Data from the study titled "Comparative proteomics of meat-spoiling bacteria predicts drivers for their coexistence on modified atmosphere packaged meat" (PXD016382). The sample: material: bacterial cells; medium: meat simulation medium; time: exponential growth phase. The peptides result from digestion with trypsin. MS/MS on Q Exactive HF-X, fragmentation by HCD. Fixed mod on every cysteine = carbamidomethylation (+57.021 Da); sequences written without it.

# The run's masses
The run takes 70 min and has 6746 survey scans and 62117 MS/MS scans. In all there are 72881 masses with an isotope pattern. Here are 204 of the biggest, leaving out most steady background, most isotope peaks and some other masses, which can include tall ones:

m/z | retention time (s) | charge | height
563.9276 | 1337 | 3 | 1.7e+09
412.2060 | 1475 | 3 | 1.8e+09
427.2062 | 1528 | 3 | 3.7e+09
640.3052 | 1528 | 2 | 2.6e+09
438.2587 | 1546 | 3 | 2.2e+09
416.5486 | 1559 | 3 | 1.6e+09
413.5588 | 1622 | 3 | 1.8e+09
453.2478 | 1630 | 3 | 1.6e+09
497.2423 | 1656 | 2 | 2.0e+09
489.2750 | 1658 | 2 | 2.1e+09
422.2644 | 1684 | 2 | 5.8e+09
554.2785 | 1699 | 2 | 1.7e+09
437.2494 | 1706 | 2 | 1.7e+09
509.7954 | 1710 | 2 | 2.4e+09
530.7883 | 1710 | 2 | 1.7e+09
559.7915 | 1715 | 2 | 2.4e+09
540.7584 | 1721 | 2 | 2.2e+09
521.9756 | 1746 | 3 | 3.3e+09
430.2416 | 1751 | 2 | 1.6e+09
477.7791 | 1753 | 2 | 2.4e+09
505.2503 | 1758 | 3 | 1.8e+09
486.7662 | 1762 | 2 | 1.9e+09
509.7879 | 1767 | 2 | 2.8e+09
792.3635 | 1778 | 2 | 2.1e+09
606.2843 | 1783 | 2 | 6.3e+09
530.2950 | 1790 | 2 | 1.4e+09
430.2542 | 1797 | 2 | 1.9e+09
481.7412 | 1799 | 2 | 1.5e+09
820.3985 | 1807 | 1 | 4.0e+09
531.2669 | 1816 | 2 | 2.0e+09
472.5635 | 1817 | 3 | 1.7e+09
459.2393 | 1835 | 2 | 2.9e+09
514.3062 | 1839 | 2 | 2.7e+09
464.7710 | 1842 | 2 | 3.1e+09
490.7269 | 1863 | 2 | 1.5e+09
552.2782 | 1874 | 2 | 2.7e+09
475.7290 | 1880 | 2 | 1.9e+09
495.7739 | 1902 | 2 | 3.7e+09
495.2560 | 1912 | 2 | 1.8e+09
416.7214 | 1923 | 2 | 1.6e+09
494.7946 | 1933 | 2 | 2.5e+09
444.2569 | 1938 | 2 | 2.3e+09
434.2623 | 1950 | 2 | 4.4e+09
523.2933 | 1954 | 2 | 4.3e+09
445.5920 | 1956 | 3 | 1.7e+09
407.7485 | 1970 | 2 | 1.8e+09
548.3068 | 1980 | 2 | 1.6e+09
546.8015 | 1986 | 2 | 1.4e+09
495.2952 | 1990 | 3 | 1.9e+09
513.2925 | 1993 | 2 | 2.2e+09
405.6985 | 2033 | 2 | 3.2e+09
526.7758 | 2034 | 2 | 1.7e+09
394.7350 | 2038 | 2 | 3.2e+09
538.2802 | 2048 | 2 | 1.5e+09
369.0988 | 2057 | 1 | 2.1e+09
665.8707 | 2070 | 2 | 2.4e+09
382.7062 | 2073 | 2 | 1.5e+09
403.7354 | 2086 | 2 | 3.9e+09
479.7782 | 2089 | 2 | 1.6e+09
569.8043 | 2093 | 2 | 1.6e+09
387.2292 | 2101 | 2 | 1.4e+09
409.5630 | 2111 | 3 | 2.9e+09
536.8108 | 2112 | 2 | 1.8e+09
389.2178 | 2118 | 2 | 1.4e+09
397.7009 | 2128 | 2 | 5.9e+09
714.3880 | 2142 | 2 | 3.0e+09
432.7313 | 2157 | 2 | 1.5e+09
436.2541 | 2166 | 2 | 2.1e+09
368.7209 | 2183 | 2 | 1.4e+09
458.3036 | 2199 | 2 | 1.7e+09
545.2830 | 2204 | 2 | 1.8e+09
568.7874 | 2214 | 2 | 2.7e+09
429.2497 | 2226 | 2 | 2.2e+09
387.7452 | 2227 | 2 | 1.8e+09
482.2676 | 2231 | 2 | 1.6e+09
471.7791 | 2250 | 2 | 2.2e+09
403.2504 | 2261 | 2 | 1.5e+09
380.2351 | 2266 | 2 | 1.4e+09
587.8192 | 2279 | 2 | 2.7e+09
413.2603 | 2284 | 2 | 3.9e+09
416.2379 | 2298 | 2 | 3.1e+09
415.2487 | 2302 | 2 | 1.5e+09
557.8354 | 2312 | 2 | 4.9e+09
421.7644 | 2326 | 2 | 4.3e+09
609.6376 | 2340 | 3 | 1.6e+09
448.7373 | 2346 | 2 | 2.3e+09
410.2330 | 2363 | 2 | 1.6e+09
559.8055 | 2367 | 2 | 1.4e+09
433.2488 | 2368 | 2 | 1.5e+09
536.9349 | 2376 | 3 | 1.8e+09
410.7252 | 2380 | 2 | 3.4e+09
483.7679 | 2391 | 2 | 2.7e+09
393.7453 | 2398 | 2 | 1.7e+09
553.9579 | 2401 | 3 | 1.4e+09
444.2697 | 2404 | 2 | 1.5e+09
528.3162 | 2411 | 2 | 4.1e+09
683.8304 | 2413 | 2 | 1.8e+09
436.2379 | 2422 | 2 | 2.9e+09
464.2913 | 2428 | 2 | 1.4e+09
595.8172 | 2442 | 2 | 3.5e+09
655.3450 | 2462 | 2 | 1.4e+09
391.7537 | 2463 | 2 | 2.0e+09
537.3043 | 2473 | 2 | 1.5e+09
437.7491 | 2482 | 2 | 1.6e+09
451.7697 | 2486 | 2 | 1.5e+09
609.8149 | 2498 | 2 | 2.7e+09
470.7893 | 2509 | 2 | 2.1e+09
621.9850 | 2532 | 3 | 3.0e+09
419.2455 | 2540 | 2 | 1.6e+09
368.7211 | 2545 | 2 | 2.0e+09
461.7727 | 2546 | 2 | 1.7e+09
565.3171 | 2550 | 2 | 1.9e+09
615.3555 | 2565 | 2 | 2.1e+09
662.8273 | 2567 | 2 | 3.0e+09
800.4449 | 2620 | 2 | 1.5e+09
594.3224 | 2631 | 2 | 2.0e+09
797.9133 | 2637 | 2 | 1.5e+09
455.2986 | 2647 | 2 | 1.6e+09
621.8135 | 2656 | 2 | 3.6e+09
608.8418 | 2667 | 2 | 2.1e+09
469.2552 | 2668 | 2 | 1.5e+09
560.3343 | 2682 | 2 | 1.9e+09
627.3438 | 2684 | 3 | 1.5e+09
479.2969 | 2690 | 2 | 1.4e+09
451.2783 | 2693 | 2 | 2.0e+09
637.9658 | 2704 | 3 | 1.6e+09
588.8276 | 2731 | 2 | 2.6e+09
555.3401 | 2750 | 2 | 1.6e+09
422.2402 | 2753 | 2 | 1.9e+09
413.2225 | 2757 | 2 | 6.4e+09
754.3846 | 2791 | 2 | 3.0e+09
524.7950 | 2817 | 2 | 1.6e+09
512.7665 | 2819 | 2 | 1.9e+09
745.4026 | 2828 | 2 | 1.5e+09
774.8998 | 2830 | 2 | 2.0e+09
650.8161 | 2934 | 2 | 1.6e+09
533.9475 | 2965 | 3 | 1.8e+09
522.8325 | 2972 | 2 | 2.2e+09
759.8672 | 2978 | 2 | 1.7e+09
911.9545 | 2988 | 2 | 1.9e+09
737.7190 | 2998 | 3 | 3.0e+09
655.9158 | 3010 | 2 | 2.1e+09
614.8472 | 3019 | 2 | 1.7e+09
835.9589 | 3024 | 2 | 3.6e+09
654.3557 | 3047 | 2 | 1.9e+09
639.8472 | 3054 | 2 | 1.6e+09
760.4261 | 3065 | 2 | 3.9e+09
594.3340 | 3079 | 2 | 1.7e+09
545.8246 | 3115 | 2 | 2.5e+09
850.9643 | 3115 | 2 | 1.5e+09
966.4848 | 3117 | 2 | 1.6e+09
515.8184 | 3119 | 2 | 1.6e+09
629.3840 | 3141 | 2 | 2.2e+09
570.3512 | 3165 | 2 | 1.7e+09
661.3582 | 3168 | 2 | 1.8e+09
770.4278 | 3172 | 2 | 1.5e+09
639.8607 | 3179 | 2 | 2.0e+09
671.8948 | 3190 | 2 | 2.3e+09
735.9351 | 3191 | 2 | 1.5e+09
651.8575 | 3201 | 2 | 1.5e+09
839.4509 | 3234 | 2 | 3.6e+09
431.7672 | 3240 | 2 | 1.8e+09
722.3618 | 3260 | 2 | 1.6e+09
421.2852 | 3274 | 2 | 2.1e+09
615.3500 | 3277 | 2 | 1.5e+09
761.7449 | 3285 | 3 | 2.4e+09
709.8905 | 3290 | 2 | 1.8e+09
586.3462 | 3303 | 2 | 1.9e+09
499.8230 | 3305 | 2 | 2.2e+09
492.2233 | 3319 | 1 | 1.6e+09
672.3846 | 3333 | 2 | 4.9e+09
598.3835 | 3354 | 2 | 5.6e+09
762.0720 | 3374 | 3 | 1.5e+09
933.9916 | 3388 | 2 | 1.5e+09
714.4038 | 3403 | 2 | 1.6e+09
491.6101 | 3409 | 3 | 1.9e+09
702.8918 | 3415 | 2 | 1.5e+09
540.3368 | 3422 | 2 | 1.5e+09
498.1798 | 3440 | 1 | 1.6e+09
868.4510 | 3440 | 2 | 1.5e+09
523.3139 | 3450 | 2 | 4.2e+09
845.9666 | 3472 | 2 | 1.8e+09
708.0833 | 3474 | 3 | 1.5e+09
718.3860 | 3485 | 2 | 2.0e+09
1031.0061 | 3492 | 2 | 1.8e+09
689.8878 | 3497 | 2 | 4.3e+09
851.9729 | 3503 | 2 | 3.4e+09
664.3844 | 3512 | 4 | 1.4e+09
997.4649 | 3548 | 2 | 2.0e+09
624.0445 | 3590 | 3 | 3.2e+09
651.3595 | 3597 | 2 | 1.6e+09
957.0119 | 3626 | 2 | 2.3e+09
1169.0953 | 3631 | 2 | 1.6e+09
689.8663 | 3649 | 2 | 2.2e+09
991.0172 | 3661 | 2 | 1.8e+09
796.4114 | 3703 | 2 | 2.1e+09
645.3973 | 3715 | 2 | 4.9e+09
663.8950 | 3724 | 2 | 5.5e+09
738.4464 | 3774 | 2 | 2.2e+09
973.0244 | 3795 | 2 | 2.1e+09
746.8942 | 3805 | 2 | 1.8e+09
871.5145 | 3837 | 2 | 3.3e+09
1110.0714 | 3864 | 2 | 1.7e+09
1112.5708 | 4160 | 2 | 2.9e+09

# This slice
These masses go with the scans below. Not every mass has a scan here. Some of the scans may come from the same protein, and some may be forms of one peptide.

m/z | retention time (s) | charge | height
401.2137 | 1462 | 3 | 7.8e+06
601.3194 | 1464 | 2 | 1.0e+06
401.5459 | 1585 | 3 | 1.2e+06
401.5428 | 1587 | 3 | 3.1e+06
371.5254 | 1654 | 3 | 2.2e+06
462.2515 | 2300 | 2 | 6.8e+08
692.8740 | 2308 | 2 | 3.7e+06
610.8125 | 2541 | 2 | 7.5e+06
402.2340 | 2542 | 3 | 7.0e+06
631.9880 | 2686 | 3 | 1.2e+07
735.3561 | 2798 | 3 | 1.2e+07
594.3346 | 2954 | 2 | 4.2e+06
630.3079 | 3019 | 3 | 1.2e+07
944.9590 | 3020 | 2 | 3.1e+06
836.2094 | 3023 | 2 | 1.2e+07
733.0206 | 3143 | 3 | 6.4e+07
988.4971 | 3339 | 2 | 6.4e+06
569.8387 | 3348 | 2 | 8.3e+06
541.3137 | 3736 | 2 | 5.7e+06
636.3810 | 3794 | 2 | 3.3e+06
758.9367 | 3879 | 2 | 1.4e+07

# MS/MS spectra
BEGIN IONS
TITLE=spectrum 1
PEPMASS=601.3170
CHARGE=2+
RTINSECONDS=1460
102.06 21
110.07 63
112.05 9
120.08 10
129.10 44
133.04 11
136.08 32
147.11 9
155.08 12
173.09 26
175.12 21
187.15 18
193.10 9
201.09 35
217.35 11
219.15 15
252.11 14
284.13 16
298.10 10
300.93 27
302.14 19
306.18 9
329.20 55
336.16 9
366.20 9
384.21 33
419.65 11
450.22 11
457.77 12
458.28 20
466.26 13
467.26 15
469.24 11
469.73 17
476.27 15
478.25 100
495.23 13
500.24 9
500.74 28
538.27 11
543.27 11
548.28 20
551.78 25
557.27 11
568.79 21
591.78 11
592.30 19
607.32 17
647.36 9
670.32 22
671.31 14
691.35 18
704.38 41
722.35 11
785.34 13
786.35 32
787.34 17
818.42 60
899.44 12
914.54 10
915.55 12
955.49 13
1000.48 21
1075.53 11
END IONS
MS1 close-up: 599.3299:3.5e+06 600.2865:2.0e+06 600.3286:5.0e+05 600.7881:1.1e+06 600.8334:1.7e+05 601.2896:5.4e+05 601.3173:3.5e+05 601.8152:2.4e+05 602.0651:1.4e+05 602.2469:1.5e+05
Identified fragments:
mz,ion
175.12,y1 +R
548.28,y5
704.38,y7 +GV
818.42,y8 +N
955.49,y9 +H
478.25,y9++
551.78,y10++ +F
384.21,b3 +VFH
469.24,y9-H2O++
469.73,y9-NH3++
543.27,y10-NH3++
366.20,b3-H2O
219.15,a2
110.07,imm. H
120.08,imm. F
Peptide matches:
- VFHNGVSTANR, 0.99
Source protein: Ribonuclease P protein component (rnpA, A0A2R8A454)

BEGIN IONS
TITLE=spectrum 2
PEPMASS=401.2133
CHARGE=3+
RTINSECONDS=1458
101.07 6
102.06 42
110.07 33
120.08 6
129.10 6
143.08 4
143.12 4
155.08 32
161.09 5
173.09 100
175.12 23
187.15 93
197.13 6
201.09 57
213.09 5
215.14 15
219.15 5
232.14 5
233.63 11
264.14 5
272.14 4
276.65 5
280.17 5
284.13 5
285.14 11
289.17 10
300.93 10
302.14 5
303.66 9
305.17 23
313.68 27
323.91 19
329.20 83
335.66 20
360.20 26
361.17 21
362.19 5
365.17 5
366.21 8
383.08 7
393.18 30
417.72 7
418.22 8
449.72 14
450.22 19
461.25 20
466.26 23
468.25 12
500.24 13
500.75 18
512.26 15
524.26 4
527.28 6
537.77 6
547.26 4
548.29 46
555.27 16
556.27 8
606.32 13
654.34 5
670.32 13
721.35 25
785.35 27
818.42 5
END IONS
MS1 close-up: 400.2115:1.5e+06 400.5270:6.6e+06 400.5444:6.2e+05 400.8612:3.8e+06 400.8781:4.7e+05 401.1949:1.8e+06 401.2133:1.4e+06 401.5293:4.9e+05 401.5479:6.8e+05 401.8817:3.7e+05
The same neutral mass as scan 1, at another charge and at about the same time. Shared peaks include that scan's y1, y5 and y8.
Identified fragments:
mz,ion
175.12,y1 +R
289.17,y2 +N
360.20,y3 +A
461.25,y4 +T
548.29,y5 +S
818.42,y8 +NGV
555.27,b5
654.34,b6 +V
272.14,y2-NH3
362.19,b7-H2O++
219.15,a2
527.28,a5
110.07,imm. H
120.08,imm. F
Peptide matches:
- VFHNGVSTANR, 0.99
Source protein: Ribonuclease P protein component (rnpA, A0A2R8A454)
Probable co-eluting peptide: AETLDGM[Oxidation]HPGR (3+), giving b2 201.09, y2 232.14, b3 302.14, y3 329.20, y4 466.26, y6 670.32, y7 785.35

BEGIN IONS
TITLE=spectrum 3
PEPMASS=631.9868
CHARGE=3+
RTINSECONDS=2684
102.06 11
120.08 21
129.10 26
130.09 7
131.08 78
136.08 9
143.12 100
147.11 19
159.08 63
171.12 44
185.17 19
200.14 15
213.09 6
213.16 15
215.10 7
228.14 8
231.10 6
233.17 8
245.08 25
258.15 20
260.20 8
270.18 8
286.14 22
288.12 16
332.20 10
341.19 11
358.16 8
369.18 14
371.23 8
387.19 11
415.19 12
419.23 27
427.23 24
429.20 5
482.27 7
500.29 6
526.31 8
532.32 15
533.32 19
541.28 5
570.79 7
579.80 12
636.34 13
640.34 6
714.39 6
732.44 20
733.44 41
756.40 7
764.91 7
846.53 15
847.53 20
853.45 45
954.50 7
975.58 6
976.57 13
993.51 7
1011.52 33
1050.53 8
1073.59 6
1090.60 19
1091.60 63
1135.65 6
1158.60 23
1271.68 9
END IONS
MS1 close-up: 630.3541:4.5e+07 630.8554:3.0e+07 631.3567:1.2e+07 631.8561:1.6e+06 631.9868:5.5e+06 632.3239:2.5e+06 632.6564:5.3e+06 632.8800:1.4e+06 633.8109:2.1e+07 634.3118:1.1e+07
Identified fragments: no ion series assigned
Peptide matches: unassigned

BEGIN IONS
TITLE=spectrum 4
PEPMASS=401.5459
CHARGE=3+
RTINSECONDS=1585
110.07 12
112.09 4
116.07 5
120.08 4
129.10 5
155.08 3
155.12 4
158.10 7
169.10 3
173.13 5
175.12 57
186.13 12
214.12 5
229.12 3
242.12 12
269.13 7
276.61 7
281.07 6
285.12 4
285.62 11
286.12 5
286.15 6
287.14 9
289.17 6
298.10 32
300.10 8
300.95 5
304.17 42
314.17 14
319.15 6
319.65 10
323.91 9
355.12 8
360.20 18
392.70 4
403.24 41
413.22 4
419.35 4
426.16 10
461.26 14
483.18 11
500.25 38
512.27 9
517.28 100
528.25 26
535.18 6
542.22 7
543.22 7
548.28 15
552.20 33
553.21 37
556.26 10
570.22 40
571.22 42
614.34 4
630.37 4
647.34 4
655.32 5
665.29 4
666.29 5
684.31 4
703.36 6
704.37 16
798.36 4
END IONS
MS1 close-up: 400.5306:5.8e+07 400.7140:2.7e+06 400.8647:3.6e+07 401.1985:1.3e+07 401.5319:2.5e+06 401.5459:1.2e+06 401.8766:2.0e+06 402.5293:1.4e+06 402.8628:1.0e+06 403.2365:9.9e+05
Against scan 1, the neutral mass is about 1.00 Da heavier. Shared peaks include that scan's y1, y5 and y7.
Identified fragments:
mz,ion
175.12,y1 +R
289.17,y2 +N
360.20,y3 +A
461.26,y4 +T
548.28,y5 +S
704.37,y7 +GV
556.26,b5
655.32,b6 +V
158.10,y1-NH3
319.65,b6-NH3++
269.13,int. TAN-H2O
287.14,int. TAN
110.07,imm. H
112.09,imm. R-NH3
120.08,imm. F
Peptide matches:
- VFHN[Deamidated]GVSTANR, 0.65
- VFHNGVSTANR with an M+1 precursor, 0.25
The 1 Da shift has two readings: isotope or deamidation.
Source protein: Ribonuclease P protein component (rnpA, A0A2R8A454)

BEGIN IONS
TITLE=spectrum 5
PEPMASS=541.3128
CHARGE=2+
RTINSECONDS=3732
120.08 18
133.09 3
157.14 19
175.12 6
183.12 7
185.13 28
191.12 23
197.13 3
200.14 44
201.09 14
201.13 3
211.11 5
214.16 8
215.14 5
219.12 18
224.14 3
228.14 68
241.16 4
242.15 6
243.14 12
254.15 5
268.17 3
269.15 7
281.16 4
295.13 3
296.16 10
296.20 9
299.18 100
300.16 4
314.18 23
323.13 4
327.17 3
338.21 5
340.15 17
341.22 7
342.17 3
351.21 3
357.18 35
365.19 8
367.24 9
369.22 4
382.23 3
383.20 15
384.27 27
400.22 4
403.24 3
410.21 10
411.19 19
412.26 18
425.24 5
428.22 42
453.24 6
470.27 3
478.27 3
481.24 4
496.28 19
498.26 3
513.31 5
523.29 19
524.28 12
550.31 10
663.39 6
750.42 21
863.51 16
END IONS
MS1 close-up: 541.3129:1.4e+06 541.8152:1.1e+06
Identified fragments:
mz,ion
175.12,y1 +R
403.24,y3 +LD
550.31,y4 +F
663.39,y5 +L
750.42,y6 +S
863.51,y7 +L
219.12,b2 +AF
191.12,a2
120.08,imm. F
Peptide matches:
- AFLSLFLDR, 0.90
Source protein: a variant or close relative of UPF0302 protein CKN69_10440 (CKN69_10440, A0A7Z8G3L5)

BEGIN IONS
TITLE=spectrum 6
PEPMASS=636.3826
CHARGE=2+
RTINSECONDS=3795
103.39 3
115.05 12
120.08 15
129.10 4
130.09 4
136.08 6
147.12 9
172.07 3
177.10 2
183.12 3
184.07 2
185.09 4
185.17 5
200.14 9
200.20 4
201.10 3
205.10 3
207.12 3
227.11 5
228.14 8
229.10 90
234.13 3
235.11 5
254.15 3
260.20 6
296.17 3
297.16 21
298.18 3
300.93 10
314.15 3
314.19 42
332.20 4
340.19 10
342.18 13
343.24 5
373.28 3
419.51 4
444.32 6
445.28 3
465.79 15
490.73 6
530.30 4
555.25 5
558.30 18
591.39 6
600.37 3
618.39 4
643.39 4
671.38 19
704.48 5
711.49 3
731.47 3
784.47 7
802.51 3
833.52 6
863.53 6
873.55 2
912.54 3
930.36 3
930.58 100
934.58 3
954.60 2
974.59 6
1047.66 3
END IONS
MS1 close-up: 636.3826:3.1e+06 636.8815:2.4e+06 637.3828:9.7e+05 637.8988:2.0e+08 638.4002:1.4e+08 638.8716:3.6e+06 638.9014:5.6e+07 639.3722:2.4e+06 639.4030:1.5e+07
Identified fragments:
mz,ion
147.12,y1 +K
260.20,y2 +L
373.28,y3 +I
444.32,y4 +A
591.39,y5 +F
704.48,y6 +L
833.52,y7 +E
930.58,y8 +P
465.79,y8++
115.05,b2 +GG
229.10,b3 +N
342.18,b4 +I
129.10,y1-H2O
130.09,y1-NH3
201.10,a3
314.19,a4
172.07,int. GN
200.14,int. NI-CO
227.11,int. PE
228.14,int. NI
332.20,int. LFA
340.19,int. IPE
445.28,int. LFAI
558.30,int. PELFA
671.38,int. PELFAI
120.08,imm. F
Peptide matches:
- GGNIPELFAILK, 0.99
Source protein: RpiR family transcriptional regulator (CKN69_08650, A0A7Z8CY79)

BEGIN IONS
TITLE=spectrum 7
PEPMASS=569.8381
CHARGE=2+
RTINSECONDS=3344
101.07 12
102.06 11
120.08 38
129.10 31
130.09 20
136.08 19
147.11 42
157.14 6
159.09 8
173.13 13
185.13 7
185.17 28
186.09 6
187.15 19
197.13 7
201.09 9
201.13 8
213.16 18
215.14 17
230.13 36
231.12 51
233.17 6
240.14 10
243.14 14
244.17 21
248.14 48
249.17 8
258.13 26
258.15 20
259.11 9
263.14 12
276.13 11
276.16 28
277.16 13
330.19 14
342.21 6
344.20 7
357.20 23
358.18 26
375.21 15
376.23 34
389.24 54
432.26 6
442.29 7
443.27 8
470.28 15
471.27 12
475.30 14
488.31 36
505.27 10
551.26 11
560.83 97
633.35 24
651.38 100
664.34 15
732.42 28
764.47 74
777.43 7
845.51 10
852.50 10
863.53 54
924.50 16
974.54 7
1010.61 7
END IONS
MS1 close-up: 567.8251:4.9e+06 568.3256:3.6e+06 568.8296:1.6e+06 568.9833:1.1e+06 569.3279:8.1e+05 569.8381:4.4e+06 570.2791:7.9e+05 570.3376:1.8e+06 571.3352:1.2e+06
Identified fragments:
mz,ion
147.11,y1 +K
389.24,y3 +LE
488.31,y4 +V
651.38,y5 +Y
764.47,y6 +I
863.53,y7 +V
1010.61,y8 +F
276.13,b2 +QF
375.21,b3 +V
129.10,y1-H2O
130.09,y1-NH3
258.15,y2-H2O
258.13,b2-H2O
259.11,b2-NH3
357.20,b3-H2O
358.18,b3-NH3
470.28,b4-H2O
471.27,b4-NH3
633.35,b5-H2O
732.42,b6-H2O
974.54,b8-H2O
101.07,a1
248.14,a2
560.83,p-H2O++
185.17,int. VI-CO
213.16,int. VI
243.14,int. LE
263.14,int. YV
277.16,int. IY
342.21,int. VLE
376.23,int. VIY
505.27,int. YVLE
102.06,imm. E
120.08,imm. F
136.08,imm. Y
Peptide matches:
- QFVIYVLEK, 0.99
Source protein: Ribonuclease P protein component (rnpA, A0A2R8A454)
Probable co-eluting peptide: ITFILGMTDK (2+), giving b2 215.14, b4 475.30, y5 551.26, y6 664.34, y7 777.43, y8 924.50

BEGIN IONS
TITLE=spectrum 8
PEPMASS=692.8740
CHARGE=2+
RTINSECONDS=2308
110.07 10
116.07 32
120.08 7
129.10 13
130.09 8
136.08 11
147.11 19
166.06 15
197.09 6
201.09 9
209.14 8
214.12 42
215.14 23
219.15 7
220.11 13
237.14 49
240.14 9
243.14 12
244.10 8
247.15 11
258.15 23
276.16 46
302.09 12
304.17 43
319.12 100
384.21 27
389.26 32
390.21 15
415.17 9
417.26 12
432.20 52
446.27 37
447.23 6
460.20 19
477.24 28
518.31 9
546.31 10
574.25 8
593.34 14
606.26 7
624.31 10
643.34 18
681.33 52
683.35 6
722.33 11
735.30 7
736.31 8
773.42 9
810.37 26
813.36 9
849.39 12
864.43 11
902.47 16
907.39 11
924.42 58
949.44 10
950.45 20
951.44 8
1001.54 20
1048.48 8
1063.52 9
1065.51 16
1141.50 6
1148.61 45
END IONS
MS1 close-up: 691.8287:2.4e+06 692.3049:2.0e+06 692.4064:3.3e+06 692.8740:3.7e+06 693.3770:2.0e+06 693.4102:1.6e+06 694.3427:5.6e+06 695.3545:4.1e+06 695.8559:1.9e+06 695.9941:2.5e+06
Identified fragments:
mz,ion
773.42,y7
902.47,y8 +E
1001.54,y9 +V
1148.61,y10 +F
643.34,y11++ +H
237.14,b2 +VH
384.21,b3 +F
447.23,b8-H2O++
209.14,a2
110.07,imm. H
120.08,imm. F
Peptide matches:
- VHFVEAVETTPR, 0.99
Source protein: UPF0302 protein CKN69_10440 (CKN69_10440, A0A7Z8G3L5)

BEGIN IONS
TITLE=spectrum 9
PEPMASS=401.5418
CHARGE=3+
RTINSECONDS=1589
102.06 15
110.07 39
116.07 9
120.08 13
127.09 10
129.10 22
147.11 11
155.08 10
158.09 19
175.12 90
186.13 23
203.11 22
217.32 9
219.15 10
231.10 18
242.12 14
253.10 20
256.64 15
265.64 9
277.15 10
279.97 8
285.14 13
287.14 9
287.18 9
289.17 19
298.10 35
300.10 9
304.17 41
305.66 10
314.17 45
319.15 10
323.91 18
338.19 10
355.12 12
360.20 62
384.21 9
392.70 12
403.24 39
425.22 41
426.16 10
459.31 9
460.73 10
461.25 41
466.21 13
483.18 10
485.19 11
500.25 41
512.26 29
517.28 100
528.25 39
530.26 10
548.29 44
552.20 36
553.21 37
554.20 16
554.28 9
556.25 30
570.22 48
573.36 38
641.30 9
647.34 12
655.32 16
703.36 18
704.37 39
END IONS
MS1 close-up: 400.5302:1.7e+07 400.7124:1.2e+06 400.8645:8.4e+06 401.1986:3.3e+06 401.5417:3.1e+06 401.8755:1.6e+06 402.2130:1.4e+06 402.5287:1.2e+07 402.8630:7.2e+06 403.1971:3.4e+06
Against scan 1, this peptide measures about 0.98 Da heavier. The peaks in common include scan 1's b3, y1, y5 and y7.
Identified fragments:
mz,ion
175.12,y1 +R
289.17,y2 +N
360.20,y3 +A
461.25,y4 +T
548.29,y5 +S
647.34,y6 +V
704.37,y7 +G
384.21,b3 +VFH
556.25,b5 +N[Deamidated]G
655.32,b6 +V
158.09,y1-NH3
530.26,y5-H2O
265.64,y5-H2O++
319.15,b6-H2O++
219.15,a2
287.14,int. TAN
110.07,imm. H
120.08,imm. F
Peptide matches:
- VFHN[Deamidated]GVSTANR, 0.98
Source protein: Ribonuclease P protein component (rnpA, A0A2R8A454)

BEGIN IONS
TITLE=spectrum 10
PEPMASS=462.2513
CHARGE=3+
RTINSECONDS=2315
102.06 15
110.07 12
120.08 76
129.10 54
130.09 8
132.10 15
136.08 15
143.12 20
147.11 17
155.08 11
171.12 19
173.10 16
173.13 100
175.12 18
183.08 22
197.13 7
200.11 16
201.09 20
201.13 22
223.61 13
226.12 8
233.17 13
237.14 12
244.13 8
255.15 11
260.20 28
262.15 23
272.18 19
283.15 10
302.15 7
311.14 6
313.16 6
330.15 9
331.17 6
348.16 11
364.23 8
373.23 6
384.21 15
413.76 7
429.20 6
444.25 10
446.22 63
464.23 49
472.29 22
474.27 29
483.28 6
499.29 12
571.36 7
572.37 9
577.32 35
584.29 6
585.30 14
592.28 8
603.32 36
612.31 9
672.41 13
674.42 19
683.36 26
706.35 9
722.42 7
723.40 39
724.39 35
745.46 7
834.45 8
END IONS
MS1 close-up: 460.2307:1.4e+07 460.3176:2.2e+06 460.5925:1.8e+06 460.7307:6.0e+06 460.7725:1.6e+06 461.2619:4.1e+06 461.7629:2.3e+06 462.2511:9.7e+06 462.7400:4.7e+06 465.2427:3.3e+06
Identified fragments:
mz,ion
175.12,y1 +R
272.18,y2 +P
373.23,y3 +T
474.27,y4 +T
603.32,y5 +E
237.14,b2 +VH
384.21,b3 +F
483.28,b4 +V
683.36,b6 +EA
255.15,y2-NH3
585.30,y5-H2O
102.06,imm. E
110.07,imm. H
120.08,imm. F
Peptide matches:
- VHFVEAVETTPR, 0.99
Source protein: UPF0302 protein CKN69_10440 (CKN69_10440, A0A7Z8G3L5)

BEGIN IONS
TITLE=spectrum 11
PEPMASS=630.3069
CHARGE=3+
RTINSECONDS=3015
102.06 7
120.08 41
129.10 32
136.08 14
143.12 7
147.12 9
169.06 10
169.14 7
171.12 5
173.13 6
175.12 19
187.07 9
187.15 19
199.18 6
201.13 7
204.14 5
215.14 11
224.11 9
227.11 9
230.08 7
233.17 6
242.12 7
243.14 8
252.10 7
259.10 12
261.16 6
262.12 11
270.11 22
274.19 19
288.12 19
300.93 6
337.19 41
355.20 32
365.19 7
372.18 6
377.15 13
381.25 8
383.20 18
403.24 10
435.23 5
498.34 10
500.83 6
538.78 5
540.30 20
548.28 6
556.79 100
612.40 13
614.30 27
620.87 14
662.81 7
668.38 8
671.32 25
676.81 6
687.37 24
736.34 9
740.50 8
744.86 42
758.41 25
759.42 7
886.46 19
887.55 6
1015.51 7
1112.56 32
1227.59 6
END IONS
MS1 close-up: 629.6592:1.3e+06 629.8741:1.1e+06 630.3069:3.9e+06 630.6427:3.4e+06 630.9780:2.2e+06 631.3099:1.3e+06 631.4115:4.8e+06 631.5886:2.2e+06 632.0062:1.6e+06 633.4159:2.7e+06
Identified fragments:
mz,ion
175.12,y1 +R
274.19,y2 +V
403.24,y3 +E
540.30,y4 +H
687.37,y5 +F
758.41,y6 +A
886.46,y7 +Q
1015.51,y8 +E
1112.56,y9 +P
556.79,y9++
1227.59,y10 +D
614.30,y10++
671.32,y11++ +N
744.86,y12++ +F
187.07,b2 +EG
288.12,b3 +T
548.28,b5 +IF
662.81,y11-NH3++
736.34,y12-NH3++
169.06,b2-H2O
270.11,b3-H2O
383.20,b4-H2O
102.06,a1
187.15,int. TI-CO
215.14,int. TI
227.11,int. PE
230.08,int. ND
261.16,int. IF
262.12,int. FN
377.15,int. FND
120.08,imm. F
Peptide matches:
- EGTIFNDPEQAFHEVR, 0.99
Source protein: UPF0302 protein CKN69_10440 (CKN69_10440, A0A7Z8G3L5)

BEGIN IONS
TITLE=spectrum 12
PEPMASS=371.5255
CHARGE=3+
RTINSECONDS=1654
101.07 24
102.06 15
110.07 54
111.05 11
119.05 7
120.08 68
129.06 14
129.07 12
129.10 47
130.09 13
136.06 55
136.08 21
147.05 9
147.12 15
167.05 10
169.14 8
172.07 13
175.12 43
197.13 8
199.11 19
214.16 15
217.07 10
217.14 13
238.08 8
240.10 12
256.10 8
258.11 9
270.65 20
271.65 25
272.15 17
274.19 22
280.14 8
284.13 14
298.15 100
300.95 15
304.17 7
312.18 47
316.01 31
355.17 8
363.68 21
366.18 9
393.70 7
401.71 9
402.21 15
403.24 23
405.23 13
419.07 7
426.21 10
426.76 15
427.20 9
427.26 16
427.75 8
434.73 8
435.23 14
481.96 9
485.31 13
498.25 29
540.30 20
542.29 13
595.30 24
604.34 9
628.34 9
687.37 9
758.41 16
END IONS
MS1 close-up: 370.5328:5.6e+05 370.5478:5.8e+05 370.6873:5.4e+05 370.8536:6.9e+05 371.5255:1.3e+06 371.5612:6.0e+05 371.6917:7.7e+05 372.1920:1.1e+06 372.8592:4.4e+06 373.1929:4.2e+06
Against scan 11, this peptide measures about 776.34 Da lighter. Recurring here: that scan's y1, y2, y3, y4, y5 and y6.
Identified fragments:
mz,ion
175.12,y1 +R
274.19,y2 +V
403.24,y3 +E
540.30,y4 +H
270.65,y4++
687.37,y5 +F
758.41,y6 +A
355.17,b3 +PEQ
426.21,b4 +A
434.73,y7-H2O++
435.23,y7-NH3++
199.11,a2
366.18,int. HEV
101.07,imm. Q
102.06,imm. E
110.07,imm. H
120.08,imm. F
Peptide matches:
- PEQAFHEVR, 0.99
Source protein: UPF0302 protein CKN69_10440 (CKN69_10440, A0A7Z8G3L5)

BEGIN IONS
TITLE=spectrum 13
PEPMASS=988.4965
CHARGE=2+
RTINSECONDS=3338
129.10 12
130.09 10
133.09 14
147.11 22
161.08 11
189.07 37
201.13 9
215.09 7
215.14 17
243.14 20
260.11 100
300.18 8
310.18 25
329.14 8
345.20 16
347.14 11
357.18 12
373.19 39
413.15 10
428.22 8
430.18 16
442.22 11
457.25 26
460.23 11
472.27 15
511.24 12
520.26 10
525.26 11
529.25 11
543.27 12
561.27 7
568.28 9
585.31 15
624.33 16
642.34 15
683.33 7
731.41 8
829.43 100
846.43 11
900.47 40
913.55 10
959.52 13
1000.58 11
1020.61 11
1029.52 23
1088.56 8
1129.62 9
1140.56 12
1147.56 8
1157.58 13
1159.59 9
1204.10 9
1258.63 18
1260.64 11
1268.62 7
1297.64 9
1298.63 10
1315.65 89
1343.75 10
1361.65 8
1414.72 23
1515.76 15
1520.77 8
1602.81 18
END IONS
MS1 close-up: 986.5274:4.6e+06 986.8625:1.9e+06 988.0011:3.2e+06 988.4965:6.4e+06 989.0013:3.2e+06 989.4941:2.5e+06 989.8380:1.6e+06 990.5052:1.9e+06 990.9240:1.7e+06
Identified fragments:
mz,ion
147.11,y1 +K
310.18,y2 +Y
457.25,y3 +F
585.31,y4 +Q
829.43,y6 +PF
900.47,y7 +A
1029.52,y8 +E
1157.58,y9 +Q
1258.63,y10 +T
1315.65,y11 +G
1414.72,y12 +V
1515.76,y13 +T
1602.81,y14 +S
189.07,b2 +GM
260.11,b3 +A
373.19,b4 +L
460.23,b5 +S
561.27,b6 +T
129.10,y1-H2O
130.09,y1-NH3
568.28,y4-NH3
1140.56,y9-NH3
1297.64,y11-H2O
1298.63,y11-NH3
442.22,b5-H2O
543.27,b6-H2O
642.34,b7-H2O
161.08,a2
345.20,a4
201.13,int. LS
520.26,int. PFQF
683.33,int. PFQFY
Peptide matches:
- GMALSTVGTQEAPFQFYK with an M+1 precursor, 0.99
Source protein: UPF0302 protein CKN69_10440 (CKN69_10440, A0A7Z8G3L5)

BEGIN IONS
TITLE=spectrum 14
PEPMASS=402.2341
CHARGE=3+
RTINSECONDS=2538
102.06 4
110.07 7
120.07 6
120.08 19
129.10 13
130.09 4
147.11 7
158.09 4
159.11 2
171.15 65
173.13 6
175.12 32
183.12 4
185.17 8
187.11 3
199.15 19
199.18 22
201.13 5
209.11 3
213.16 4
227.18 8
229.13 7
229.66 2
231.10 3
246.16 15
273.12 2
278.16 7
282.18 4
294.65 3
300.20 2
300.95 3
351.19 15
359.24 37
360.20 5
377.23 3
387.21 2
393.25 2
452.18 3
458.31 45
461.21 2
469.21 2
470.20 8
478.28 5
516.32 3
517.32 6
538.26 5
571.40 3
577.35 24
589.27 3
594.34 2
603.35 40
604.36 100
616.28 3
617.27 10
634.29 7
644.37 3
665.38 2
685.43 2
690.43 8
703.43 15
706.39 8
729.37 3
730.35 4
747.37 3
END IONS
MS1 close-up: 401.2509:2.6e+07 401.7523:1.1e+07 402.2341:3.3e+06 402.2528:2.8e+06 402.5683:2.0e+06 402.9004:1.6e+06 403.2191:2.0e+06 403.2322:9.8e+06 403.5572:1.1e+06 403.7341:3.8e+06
Identified fragments:
mz,ion
175.12,y1 +R
246.16,y2 +A
359.24,y3 +I
458.31,y4 +V
229.66,y4++
571.40,y5 +I
634.29,b5
747.37,b6 +I
158.09,y1-NH3
229.13,y2-NH3
469.21,b4-H2O
470.20,b4-NH3
616.28,b5-H2O
617.27,b5-NH3
729.37,b6-H2O
730.35,b6-NH3
120.08,imm. F
Peptide matches:
- QDKDFIVIAR, 0.99
Source protein: Ribonuclease P protein component (rnpA, A0A2R8A454)
Probable co-eluting peptide: IIVTVMK (2+), giving y1 147.11, b2 227.18, y2 278.16, y3 377.23, y4 478.28, y5 577.35, y6 690.43

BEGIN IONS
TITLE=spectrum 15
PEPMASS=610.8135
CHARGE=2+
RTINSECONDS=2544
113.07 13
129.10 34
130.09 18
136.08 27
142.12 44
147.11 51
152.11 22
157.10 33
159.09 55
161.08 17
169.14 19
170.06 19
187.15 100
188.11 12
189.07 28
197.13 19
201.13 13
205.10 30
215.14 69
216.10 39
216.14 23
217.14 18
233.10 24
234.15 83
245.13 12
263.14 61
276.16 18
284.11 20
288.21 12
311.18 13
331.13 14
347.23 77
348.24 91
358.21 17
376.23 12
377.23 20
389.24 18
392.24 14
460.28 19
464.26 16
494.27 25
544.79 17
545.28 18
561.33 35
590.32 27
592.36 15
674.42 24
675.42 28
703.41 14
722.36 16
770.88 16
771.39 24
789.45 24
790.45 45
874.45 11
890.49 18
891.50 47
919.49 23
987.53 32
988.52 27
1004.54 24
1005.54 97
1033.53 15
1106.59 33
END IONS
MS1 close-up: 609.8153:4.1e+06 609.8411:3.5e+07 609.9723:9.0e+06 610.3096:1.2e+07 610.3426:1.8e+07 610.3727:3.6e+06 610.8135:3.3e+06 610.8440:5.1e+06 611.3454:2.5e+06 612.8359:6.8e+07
Identified fragments:
mz,ion
147.11,y1 +K
590.32,y5
703.41,y6 +I
919.49,y8 +DT
1033.53,y9 +N
129.10,y1-H2O
130.09,y1-NH3
284.11,b2-NH3
159.09,imm. W
Peptide matches:
- WNDTISDQIK with an M+1 precursor, 0.90
Source protein: UPF0302 protein CKN69_10440 (CKN69_10440, A0A7Z8G3L5)

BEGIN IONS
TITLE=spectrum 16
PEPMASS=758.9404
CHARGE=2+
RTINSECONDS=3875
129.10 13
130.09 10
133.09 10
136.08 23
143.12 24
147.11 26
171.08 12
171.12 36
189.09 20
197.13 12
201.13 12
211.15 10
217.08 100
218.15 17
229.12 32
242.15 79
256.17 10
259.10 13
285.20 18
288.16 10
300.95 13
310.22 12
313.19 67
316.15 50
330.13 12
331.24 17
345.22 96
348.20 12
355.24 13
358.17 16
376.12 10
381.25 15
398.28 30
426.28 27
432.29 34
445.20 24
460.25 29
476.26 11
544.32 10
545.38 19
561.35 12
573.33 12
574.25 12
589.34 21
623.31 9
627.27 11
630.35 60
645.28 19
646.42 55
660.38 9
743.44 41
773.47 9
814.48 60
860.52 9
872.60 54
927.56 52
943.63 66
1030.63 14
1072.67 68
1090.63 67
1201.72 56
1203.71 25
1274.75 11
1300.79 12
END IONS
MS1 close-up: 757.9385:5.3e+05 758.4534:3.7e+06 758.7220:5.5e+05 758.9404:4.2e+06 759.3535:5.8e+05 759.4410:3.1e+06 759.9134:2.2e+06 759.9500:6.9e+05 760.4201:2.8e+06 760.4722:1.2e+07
Identified fragments:
mz,ion
147.11,y1 +K
218.15,y2 +A
331.24,y3 +L
432.29,y4 +T
545.38,y5 +L
646.42,y6 +T
872.60,y8 +LL
943.63,y9 +A
1072.67,y10 +E
1201.72,y11 +E
1300.79,y12 +V
217.08,b2 +TD
316.15,b3 +V
445.20,b4 +E
574.25,b5 +E
645.28,b6 +A
129.10,y1-H2O
130.09,y1-NH3
201.13,y2-NH3
627.27,b6-H2O
189.09,a2
288.16,a3
330.13,int. EEA
358.17,int. VEE
Peptide matches:
- TDVEEALLTLTLAK, 0.99
Source protein: UPF0302 protein CKN69_10440 (CKN69_10440, A0A7Z8G3L5)
Probable co-eluting peptide: GLAALYLAIGLDPTK (2+), giving b2 171.12, b3 242.15, b4 313.19, y3 345.22, b5 426.28, y4 460.25, y5 573.33, b6 589.34, y6 630.35, y7 743.44, b8 773.47, y8 814.48, y9 927.56, y10 1090.63, y11 1203.71, y12 1274.75

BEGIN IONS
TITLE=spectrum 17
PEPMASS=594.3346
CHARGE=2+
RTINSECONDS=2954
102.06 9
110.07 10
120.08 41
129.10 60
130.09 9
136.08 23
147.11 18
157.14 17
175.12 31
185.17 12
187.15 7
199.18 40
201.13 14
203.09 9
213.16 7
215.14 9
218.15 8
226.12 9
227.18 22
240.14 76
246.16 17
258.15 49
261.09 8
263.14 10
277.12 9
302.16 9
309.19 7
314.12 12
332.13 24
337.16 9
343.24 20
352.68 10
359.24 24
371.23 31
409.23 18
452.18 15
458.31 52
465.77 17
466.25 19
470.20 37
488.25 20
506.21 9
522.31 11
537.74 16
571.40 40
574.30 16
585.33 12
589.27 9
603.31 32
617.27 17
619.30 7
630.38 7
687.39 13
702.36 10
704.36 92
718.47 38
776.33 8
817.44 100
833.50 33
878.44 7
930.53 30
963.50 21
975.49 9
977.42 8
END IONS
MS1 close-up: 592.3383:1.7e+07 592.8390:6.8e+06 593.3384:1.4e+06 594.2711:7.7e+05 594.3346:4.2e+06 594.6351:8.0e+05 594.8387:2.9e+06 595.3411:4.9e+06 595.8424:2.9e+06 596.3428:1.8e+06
Compared with scan 14, this peptide measures about 17.03 Da lighter. The peaks in common include that scan's y1, y2, y3, y4 and y5. Moved by the same mass: that scan's b5 to 617.27.
Identified fragments:
mz,ion
175.12,y1 +R
246.16,y2 +A
359.24,y3 +I
458.31,y4 +V
571.40,y5 +I
718.47,y6 +F
833.50,y7 +D
470.20,b4
617.27,b5 +F
337.16,b3-H2O
452.18,b4-H2O
589.27,a5
585.33,p-H2O++
120.08,imm. F
Peptide matches:
- [Gln->pyro-Glu]-QDKDFIVIAR, 0.99
Source protein: Ribonuclease P protein component (rnpA, A0A2R8A454)

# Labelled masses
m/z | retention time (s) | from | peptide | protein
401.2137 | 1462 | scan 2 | VFHNGVSTANR | rnpA
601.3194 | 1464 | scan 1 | VFHNGVSTANR | rnpA
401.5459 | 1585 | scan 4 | VFHN[Deamidated]GVSTANR (uncertain) | rnpA
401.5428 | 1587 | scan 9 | VFHN[Deamidated]GVSTANR | rnpA
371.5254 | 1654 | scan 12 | PEQAFHEVR | UPF0302 protein CKN69_10440 (A0A7Z8G3L5)
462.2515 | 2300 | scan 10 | VHFVEAVETTPR | UPF0302 protein CKN69_10440 (A0A7Z8G3L5)
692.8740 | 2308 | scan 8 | VHFVEAVETTPR | UPF0302 protein CKN69_10440 (A0A7Z8G3L5)
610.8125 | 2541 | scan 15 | WNDTISDQIK with an M+1 precursor | UPF0302 protein CKN69_10440 (A0A7Z8G3L5)
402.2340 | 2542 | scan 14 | QDKDFIVIAR | rnpA
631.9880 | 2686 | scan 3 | unlabelled | -
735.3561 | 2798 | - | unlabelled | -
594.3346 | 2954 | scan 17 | [Gln->pyro-Glu]-QDKDFIVIAR | rnpA
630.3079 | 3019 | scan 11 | EGTIFNDPEQAFHEVR | UPF0302 protein CKN69_10440 (A0A7Z8G3L5)
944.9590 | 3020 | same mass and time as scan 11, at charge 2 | EGTIFNDPEQAFHEVR | UPF0302 protein CKN69_10440 (A0A7Z8G3L5)
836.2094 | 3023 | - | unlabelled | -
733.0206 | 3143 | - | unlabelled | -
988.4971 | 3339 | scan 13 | GMALSTVGTQEAPFQFYK with an M+1 precursor | UPF0302 protein CKN69_10440 (A0A7Z8G3L5)
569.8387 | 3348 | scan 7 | QFVIYVLEK | rnpA
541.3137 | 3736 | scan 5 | AFLSLFLDR | a variant or close relative of UPF0302 protein CKN69_10440 (A0A7Z8G3L5)
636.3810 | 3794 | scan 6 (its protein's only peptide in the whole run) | GGNIPELFAILK | RpiR family transcriptional regulator (A0A7Z8CY79) (rests on one peptide)
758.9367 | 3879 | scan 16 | TDVEEALLTLTLAK | UPF0302 protein CKN69_10440 (A0A7Z8G3L5)

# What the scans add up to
- Scans 1, 2, 4, 7, 9, 14 and 17: 3 peptides of Ribonuclease P protein component (rnpA, A0A2R8A454). These scans cover residues 16-35 and 77-86 of its 112 residues.
- Scans 5, 8, 10, 11, 12, 13, 15 and 16: 7 peptides of UPF0302 protein CKN69_10440 (CKN69_10440, A0A7Z8G3L5) or of its close relatives.